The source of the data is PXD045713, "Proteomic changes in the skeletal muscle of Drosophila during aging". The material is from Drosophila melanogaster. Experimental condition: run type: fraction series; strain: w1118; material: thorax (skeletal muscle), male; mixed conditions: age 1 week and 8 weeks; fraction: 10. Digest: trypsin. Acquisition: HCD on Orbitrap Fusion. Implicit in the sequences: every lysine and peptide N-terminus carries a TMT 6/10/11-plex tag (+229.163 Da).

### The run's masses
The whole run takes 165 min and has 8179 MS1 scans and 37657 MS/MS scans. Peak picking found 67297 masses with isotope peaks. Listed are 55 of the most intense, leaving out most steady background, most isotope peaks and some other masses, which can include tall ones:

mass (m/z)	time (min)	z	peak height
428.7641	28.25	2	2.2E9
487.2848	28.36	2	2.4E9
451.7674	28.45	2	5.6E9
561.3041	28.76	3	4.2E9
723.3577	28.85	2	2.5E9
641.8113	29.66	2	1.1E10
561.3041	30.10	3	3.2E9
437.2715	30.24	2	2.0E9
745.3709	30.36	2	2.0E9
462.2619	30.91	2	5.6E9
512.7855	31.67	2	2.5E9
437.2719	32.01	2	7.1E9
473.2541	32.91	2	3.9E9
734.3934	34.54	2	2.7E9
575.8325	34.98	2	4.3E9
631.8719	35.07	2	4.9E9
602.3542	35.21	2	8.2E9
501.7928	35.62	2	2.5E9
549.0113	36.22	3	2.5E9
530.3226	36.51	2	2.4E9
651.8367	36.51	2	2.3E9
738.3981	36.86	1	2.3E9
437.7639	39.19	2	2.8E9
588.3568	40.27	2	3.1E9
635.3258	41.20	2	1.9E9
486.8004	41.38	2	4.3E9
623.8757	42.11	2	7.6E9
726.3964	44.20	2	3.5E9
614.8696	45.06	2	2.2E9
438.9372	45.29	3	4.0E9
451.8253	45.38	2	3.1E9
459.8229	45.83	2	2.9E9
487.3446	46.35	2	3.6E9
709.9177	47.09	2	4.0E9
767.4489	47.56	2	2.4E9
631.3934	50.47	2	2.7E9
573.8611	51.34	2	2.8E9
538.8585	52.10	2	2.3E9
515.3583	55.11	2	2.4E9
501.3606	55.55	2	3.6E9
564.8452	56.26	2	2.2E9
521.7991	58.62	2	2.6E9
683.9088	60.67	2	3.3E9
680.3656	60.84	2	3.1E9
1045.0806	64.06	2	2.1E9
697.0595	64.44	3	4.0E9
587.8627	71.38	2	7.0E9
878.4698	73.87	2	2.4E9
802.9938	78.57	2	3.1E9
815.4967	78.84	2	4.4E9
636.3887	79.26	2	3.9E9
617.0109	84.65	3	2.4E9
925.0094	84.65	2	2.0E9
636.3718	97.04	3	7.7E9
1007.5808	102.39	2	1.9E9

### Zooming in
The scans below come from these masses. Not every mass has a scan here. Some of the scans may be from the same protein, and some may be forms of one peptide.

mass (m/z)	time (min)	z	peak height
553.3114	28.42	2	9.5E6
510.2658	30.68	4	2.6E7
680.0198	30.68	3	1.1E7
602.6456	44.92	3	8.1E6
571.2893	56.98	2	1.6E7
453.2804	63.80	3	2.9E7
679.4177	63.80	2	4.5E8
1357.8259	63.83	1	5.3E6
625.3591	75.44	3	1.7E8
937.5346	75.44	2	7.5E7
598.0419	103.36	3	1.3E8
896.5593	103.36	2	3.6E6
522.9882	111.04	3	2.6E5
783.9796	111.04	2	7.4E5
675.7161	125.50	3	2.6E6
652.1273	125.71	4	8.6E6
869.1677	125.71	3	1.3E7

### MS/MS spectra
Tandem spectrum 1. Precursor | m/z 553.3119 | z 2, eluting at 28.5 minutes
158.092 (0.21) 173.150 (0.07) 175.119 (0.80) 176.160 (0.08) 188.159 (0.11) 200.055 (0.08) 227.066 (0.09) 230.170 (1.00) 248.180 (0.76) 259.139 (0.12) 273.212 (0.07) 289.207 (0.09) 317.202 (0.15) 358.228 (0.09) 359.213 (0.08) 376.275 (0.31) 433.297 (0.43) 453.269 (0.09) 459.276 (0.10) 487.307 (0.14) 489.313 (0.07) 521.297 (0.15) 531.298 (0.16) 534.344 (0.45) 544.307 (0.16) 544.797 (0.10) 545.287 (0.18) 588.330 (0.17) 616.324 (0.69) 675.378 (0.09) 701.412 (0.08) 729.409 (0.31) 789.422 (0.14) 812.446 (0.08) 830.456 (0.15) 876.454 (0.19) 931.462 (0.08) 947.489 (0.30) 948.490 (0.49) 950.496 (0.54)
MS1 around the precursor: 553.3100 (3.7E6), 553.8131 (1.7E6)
Interpretation: SNGGALTTR
Confidence in the match: confident
Could also be: -
Fragment assignments: {"175.119": "y1 +R", "675.378": "y7", "789.422": "y8 +N", "317.202": "b1 +S", "545.287": "b4 +NGG", "616.324": "b5 +A", "729.409": "b6 +L", "830.456": "b7 +T", "158.092": "y1-NH3", "259.139": "y2-NH3", "812.446": "b7-H2O", "289.207": "a1", "588.330": "a5", "701.412": "a6", "544.307": "p-H2O^2", "544.797": "p-NH3^2", "230.170": "cleaved tag"}

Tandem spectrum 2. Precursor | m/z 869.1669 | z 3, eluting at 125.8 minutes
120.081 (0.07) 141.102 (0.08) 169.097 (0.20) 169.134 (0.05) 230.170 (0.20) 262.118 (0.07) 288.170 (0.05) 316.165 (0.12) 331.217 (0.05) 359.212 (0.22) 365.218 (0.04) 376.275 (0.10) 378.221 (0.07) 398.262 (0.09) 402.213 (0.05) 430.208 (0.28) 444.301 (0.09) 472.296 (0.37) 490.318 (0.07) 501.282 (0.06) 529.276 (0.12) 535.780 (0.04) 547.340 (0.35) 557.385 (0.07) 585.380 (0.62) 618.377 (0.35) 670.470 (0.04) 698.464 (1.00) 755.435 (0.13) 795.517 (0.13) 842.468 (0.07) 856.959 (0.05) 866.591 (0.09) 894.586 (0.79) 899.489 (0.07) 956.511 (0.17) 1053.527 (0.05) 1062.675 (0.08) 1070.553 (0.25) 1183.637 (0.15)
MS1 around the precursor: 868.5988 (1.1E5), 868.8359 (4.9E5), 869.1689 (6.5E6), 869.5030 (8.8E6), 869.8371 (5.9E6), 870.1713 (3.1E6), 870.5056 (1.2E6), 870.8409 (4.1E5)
Interpretation: EIILPVPAFNVINGGSHAGNK
Confidence in the match: confident
Could also be: -
Fragment assignments: {"376.275": "y1 +K", "490.318": "y2 +N", "547.340": "y3 +G", "618.377": "y4 +A", "755.435": "y5 +H", "378.221": "y5^2", "842.468": "y6 +S", "899.489": "y7 +G", "956.511": "y8 +G", "1070.553": "y9 +N", "535.780": "y9^2", "1183.637": "y10 +I", "359.212": "b1 +E", "472.296": "b2 +I", "585.380": "b3 +I", "698.464": "b4 +L", "795.517": "b5 +P", "894.586": "b6 +V", "1062.675": "b8 +PA", "1053.527": "y9-NH3", "331.217": "a1", "444.301": "a2", "557.385": "a3", "670.470": "a4", "866.591": "a6", "141.102": "internal PA-CO", "169.097": "internal PA", "262.118": "internal FN", "316.165": "internal PAF", "365.218": "internal PVPA", "430.208": "internal PAFN", "529.276": "internal PAFNV", "120.081": "F immonium", "230.170": "cleaved tag"}

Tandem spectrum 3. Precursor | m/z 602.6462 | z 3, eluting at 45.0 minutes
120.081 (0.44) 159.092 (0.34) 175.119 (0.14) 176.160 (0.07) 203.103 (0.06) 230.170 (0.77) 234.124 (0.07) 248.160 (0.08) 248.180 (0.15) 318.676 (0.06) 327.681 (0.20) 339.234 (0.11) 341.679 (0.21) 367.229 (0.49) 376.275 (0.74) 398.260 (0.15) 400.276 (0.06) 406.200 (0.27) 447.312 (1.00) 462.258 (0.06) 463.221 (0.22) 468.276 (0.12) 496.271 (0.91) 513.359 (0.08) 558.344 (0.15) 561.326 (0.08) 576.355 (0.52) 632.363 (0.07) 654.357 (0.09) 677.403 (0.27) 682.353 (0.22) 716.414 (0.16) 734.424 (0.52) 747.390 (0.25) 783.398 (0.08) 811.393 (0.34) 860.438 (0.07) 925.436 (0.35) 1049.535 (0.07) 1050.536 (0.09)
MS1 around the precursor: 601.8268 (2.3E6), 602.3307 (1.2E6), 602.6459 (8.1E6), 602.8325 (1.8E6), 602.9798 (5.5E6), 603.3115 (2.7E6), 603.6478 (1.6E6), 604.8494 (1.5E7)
Interpretation: HEWENFGTEAK
Confidence in the match: confident
Could also be: -
Fragment assignments: {"376.275": "y1 +K", "447.312": "y2 +A", "576.355": "y3 +E", "677.403": "y4 +T", "734.424": "y5 +G", "367.229": "b1 +H", "496.271": "b2 +E", "682.353": "b3 +W", "341.679": "b3^2", "811.393": "b4 +E", "406.200": "b4^2", "925.436": "b5 +N", "463.221": "b5^2", "558.344": "y3-H2O", "716.414": "y5-H2O", "339.234": "a1", "468.276": "a2", "654.357": "a3", "783.398": "a4", "120.081": "F immonium", "159.092": "W immonium", "230.170": "cleaved tag"}

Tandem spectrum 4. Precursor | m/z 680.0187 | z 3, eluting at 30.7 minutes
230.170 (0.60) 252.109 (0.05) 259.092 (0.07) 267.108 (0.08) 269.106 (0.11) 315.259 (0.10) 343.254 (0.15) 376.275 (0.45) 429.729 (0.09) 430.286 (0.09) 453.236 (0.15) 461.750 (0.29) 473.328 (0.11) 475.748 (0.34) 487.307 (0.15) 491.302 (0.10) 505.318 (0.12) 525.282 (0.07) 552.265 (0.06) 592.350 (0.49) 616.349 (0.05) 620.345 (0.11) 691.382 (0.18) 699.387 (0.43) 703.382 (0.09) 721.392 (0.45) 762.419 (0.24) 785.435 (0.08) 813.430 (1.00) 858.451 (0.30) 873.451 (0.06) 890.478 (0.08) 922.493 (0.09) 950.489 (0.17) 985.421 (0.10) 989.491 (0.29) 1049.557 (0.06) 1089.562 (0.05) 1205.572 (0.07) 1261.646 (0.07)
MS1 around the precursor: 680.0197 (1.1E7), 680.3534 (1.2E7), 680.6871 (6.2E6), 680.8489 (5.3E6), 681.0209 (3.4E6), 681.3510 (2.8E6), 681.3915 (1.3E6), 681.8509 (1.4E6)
Interpretation: ISGPDNHVMHESEK
Confidence in the match: confident
Could also be: -
Fragment assignments: {"376.275": "y1 +K", "505.318": "y2 +E", "592.350": "y3 +S", "721.392": "y4 +E", "858.451": "y5 +H", "429.729": "y5^2", "989.491": "y6 +M", "343.254": "b1 +I", "430.286": "b2 +S", "487.307": "b3 +G", "699.387": "b5 +PD", "813.430": "b6 +N", "950.489": "b7 +H", "475.748": "b7^2", "1049.557": "b8 +V", "525.282": "b8^2", "703.382": "y4-H2O", "315.259": "a1", "785.435": "a6", "922.493": "a7", "252.109": "internal NH", "267.108": "internal HE", "269.106": "internal MH", "230.170": "cleaved tag"}

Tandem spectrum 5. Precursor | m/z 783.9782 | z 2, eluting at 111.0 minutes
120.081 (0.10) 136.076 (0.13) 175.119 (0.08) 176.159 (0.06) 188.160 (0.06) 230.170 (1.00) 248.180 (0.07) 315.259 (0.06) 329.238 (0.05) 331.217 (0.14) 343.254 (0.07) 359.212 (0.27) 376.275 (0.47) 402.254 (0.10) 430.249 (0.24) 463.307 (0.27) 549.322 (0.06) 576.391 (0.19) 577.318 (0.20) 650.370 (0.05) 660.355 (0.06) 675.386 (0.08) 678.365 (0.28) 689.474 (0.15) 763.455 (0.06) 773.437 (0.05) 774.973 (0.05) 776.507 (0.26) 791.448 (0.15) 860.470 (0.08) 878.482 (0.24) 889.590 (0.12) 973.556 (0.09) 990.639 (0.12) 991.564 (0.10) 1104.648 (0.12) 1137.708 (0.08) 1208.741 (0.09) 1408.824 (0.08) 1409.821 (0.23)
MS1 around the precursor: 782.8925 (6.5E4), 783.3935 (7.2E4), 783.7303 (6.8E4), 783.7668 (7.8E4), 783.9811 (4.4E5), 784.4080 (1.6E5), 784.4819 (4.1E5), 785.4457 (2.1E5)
Interpretation: EAFTLSLLSK
Confidence in the match: confident
Could also be: -
Fragment assignments: {"376.275": "y1 +K", "463.307": "y2 +S", "576.391": "y3 +L", "689.474": "y4 +L", "776.507": "y5 +S", "889.590": "y6 +L", "990.639": "y7 +T", "1137.708": "y8 +F", "1208.741": "y9 +A", "359.212": "b1 +E", "430.249": "b2 +A", "577.318": "b3 +F", "678.365": "b4 +T", "791.448": "b5 +L", "878.482": "b6 +S", "991.564": "b7 +L", "1104.648": "b8 +L", "660.355": "b4-H2O", "773.437": "b5-H2O", "860.470": "b6-H2O", "973.556": "b7-H2O", "331.217": "a1", "402.254": "a2", "549.322": "a3", "650.370": "a4", "763.455": "a5", "774.973": "p-H2O^2", "120.081": "F immonium", "230.170": "cleaved tag"}

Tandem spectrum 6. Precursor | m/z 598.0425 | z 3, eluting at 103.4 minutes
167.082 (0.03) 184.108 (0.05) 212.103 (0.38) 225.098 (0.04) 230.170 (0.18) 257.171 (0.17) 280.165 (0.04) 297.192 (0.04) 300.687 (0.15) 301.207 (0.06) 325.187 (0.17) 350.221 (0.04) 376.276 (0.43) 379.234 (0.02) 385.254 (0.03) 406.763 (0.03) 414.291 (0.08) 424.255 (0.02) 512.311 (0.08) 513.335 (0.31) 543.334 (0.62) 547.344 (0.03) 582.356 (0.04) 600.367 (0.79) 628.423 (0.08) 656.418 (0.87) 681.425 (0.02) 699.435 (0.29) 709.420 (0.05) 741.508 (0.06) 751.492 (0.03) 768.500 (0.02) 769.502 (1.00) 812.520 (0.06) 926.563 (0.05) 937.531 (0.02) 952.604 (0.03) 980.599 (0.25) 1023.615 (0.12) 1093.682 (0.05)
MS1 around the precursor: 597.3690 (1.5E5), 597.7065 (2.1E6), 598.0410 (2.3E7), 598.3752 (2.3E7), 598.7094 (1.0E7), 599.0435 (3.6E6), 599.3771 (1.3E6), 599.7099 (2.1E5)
Interpretation: ALEILPNLVSHK
Confidence in the match: confident
Could also be: -
Fragment assignments: {"376.276": "y1 +K", "513.335": "y2 +H", "257.171": "y2^2", "600.367": "y3 +S", "300.687": "y3^2", "699.435": "y4 +V", "350.221": "y4^2", "812.520": "y5 +L", "406.763": "y5^2", "926.563": "y6 +N", "1023.615": "y7 +P", "512.311": "y7^2", "301.207": "b1 +A", "414.291": "b2 +L", "543.334": "b3 +E", "656.418": "b4 +I", "769.502": "b5 +L", "980.599": "b7 +PN", "1093.682": "b8 +L", "582.356": "y3-H2O", "681.425": "y4-H2O", "751.492": "b5-H2O", "628.423": "a4", "741.508": "a5", "952.604": "a7", "184.108": "internal PN-CO", "212.103": "internal PN", "225.098": "internal SH", "325.187": "internal LPN", "424.255": "internal PNLV", "230.170": "cleaved tag"}

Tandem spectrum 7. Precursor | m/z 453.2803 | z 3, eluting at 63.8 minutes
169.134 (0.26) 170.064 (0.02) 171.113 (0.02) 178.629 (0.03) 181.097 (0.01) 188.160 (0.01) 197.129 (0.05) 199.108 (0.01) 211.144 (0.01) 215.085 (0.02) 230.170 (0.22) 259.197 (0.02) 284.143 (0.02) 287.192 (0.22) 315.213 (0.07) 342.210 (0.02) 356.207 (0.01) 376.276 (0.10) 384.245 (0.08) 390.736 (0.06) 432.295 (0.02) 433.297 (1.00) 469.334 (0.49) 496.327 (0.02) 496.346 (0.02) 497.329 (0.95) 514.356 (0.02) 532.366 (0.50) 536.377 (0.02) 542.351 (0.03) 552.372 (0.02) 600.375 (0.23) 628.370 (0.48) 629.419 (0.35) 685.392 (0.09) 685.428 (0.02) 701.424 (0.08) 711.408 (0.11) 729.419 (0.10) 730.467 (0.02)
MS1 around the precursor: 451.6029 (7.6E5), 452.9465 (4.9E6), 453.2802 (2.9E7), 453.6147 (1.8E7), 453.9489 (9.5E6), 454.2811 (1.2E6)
Interpretation: GPLMTPVGK
Confidence in the match: confident
Could also be: -
Fragment assignments: {"376.276": "y1 +K", "433.297": "y2 +G", "532.366": "y3 +V", "629.419": "y4 +P", "315.213": "y4^2", "730.467": "y5 +T", "287.192": "b1 +G", "384.245": "b2 +P", "497.329": "b3 +L", "628.370": "b4 +M", "729.419": "b5 +T", "514.356": "y3-H2O", "711.408": "b5-H2O", "259.197": "a1", "469.334": "a3", "600.375": "a4", "701.424": "a5", "169.134": "internal PV-CO", "171.113": "internal TP-CO", "181.097": "internal TP-H2O", "197.129": "internal PV", "199.108": "internal TP", "211.144": "internal PL", "230.170": "cleaved tag"}

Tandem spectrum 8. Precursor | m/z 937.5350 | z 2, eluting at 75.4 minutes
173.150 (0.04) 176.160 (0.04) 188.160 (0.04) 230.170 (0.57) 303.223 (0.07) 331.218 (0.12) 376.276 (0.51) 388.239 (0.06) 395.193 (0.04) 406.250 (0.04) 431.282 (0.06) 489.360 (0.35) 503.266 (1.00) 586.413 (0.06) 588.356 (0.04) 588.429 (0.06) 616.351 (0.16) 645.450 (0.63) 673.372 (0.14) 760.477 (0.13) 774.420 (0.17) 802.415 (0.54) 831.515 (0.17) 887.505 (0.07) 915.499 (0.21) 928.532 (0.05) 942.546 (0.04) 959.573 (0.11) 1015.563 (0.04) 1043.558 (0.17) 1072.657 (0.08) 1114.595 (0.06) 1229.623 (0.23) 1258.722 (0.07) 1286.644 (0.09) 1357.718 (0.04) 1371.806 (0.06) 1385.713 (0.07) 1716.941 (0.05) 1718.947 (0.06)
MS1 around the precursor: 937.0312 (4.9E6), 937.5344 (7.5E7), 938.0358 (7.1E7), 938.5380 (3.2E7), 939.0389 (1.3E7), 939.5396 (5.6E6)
Interpretation: TGDIGEIQADGVLK
Confidence in the match: confident
Could also be: -
Fragment assignments: {"376.276": "y1 +K", "489.360": "y2 +L", "588.429": "y3 +V", "645.450": "y4 +G", "760.477": "y5 +D", "831.515": "y6 +A", "959.573": "y7 +Q", "1072.657": "y8 +I", "1258.722": "y10 +GE", "1371.806": "y11 +I", "331.218": "b1 +T", "388.239": "b2 +G", "503.266": "b3 +D", "616.351": "b4 +I", "673.372": "b5 +G", "802.415": "b6 +E", "915.499": "b7 +I", "1043.558": "b8 +Q", "1114.595": "b9 +A", "1229.623": "b10 +D", "1286.644": "b11 +G", "1385.713": "b12 +V", "942.546": "y7-NH3", "303.223": "a1", "588.356": "a4", "774.420": "a6", "887.505": "a7", "1015.563": "a8", "1357.718": "a12", "928.532": "p-H2O^2", "230.170": "cleaved tag"}

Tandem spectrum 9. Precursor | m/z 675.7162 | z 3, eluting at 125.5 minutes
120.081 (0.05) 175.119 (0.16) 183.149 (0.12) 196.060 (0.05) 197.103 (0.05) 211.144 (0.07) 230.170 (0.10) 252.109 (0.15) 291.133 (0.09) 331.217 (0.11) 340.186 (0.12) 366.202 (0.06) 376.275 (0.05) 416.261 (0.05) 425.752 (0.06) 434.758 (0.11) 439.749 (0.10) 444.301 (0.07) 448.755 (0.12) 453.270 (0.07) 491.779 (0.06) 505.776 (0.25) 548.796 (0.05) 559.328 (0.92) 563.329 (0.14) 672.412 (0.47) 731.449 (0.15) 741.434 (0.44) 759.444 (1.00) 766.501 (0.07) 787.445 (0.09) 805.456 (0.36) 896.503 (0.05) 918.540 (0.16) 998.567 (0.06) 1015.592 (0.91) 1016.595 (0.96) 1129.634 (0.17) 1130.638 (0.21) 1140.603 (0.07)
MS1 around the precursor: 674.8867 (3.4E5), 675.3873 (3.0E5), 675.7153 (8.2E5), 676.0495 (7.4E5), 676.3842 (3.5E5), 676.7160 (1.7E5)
Interpretation: TLDLSHNPLELFQLR
Confidence in the match: confident
Could also be: -
Fragment assignments: {"175.119": "y1 +R", "416.261": "y3 +QL", "563.329": "y4 +F", "805.456": "y6 +EL", "918.540": "y7 +L", "1015.592": "y8 +P", "1129.634": "y9 +N", "331.217": "b1 +T", "444.301": "b2 +L", "559.328": "b3 +D", "672.412": "b4 +L", "759.444": "b5 +S", "896.503": "b6 +H", "448.755": "b6^2", "505.776": "b7^2 +N", "787.445": "y6-H2O", "998.567": "y8-NH3", "741.434": "b5-H2O", "439.749": "b6-H2O^2", "731.449": "a5", "183.149": "internal PL-CO", "211.144": "internal PL", "252.109": "internal HN", "340.186": "internal PLE", "453.270": "internal PLEL", "120.081": "F immonium", "230.170": "cleaved tag", "1016.595": "y8 isotope", "1130.638": "y9 isotope"}

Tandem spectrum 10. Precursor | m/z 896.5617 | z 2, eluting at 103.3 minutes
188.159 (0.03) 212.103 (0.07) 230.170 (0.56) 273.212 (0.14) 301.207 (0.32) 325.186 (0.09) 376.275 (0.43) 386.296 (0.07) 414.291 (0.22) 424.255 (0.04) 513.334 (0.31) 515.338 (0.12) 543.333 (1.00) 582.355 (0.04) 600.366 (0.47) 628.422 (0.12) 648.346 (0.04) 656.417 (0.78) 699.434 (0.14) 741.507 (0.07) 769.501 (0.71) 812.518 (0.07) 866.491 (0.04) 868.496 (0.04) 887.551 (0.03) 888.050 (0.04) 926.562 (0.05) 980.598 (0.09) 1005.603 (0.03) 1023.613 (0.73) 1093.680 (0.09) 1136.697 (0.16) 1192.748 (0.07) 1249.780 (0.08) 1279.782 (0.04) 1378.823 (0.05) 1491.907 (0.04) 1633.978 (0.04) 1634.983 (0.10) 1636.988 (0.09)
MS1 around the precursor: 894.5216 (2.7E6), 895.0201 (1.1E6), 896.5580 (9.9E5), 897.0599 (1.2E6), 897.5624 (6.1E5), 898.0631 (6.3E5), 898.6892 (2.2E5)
The same neutral mass as scan 6, at another charge and at about the same time. Shared peaks include scan 6's b8, y1, y2, y3, y4, y5, y6 and y7.
Interpretation: ALEILPNLVSHK
Confidence in the match: confident
Could also be: -
Fragment assignments: {"376.275": "y1 +K", "513.334": "y2 +H", "600.366": "y3 +S", "699.434": "y4 +V", "812.518": "y5 +L", "926.562": "y6 +N", "1023.613": "y7 +P", "1136.697": "y8 +L", "1249.780": "y9 +I", "1378.823": "y10 +E", "1491.907": "y11 +L", "301.207": "b1 +A", "414.291": "b2 +L", "543.333": "b3 +E", "656.417": "b4 +I", "769.501": "b5 +L", "980.598": "b7 +PN", "1093.680": "b8 +L", "1192.748": "b9 +V", "1279.782": "b10 +S", "582.355": "y3-H2O", "1005.603": "y7-H2O", "273.212": "a1", "386.296": "a2", "515.338": "a3", "628.422": "a4", "741.507": "a5", "887.551": "p-H2O^2", "888.050": "p-NH3^2", "212.103": "internal PN", "325.186": "internal LPN", "424.255": "internal PNLV", "648.346": "internal PNLVSH", "230.170": "cleaved tag"}

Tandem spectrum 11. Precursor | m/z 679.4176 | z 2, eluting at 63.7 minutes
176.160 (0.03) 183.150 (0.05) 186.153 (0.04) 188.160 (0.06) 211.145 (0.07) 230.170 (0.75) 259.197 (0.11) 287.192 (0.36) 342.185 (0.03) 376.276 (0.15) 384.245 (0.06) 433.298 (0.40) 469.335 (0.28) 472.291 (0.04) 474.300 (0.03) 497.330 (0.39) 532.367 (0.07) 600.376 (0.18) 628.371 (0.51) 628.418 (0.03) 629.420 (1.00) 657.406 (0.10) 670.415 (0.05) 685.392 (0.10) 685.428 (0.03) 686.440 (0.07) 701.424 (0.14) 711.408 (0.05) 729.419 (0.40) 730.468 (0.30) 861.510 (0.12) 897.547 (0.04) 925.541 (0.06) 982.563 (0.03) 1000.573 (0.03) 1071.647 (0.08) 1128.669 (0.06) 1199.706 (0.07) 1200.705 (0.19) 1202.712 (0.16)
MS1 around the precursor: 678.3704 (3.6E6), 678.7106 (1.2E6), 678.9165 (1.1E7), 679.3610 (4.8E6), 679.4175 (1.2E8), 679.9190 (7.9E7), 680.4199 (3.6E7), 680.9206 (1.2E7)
Same neutral mass as scan 7, at another charge and at about the same time. The peaks in common include that scan's b3, b4, b5, y1, y2, y3, y4 and y5.
Interpretation: GPLMTPVGK
Confidence in the match: confident
Could also be: -
Fragment assignments: {"376.276": "y1 +K", "433.298": "y2 +G", "532.367": "y3 +V", "629.420": "y4 +P", "730.468": "y5 +T", "861.510": "y6 +M", "1071.647": "y8 +PL", "287.192": "b1 +G", "384.245": "b2 +P", "497.330": "b3 +L", "628.371": "b4 +M", "729.419": "b5 +T", "925.541": "b7 +PV", "982.563": "b8 +G", "711.408": "b5-H2O", "259.197": "a1", "469.335": "a3", "600.376": "a4", "701.424": "a5", "897.547": "a7", "670.415": "p-H2O^2", "183.150": "internal PL-CO", "211.145": "internal PL", "342.185": "internal PLM", "230.170": "cleaved tag"}

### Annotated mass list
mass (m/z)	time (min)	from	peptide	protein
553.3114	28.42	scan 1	SNGGALTTR	fliI
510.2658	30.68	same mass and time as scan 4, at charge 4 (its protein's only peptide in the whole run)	ISGPDNHVMHESEK	CHOp24 (rests on one peptide)
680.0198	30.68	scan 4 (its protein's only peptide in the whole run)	ISGPDNHVMHESEK	CHOp24 (rests on one peptide)
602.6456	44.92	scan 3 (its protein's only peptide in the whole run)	HEWENFGTEAK	mTor (rests on one peptide)
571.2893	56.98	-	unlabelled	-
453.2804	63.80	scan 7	GPLMTPVGK	Idh3a
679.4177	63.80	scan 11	GPLMTPVGK	Idh3a
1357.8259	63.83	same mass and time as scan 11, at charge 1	GPLMTPVGK	Idh3a
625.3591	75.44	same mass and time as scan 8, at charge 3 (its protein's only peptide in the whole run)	TGDIGEIQADGVLK	Acsl (rests on one peptide)
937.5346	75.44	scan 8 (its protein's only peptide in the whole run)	TGDIGEIQADGVLK	Acsl (rests on one peptide)
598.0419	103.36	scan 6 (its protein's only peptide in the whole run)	ALEILPNLVSHK	CCT8 (rests on one peptide)
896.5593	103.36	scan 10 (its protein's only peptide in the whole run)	ALEILPNLVSHK	CCT8 (rests on one peptide)
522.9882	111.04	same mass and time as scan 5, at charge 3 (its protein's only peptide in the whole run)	EAFTLSLLSK	Spliceosome-associated protein CWC27 homolog (Q9VTN7) (rests on one peptide)
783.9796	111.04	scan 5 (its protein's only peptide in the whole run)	EAFTLSLLSK	Spliceosome-associated protein CWC27 homolog (Q9VTN7) (rests on one peptide)
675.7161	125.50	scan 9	TLDLSHNPLELFQLR	fliI
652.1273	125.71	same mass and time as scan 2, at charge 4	EIILPVPAFNVINGGSHAGNK	Eno
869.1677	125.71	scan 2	EIILPVPAFNVINGGSHAGNK	Eno

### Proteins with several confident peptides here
- Scans 1 and 9: 2 peptides of Protein flightless-1 (fliI, Q24020). These scans cover residues 174-188 and 1046-1054 of its 1256 residues.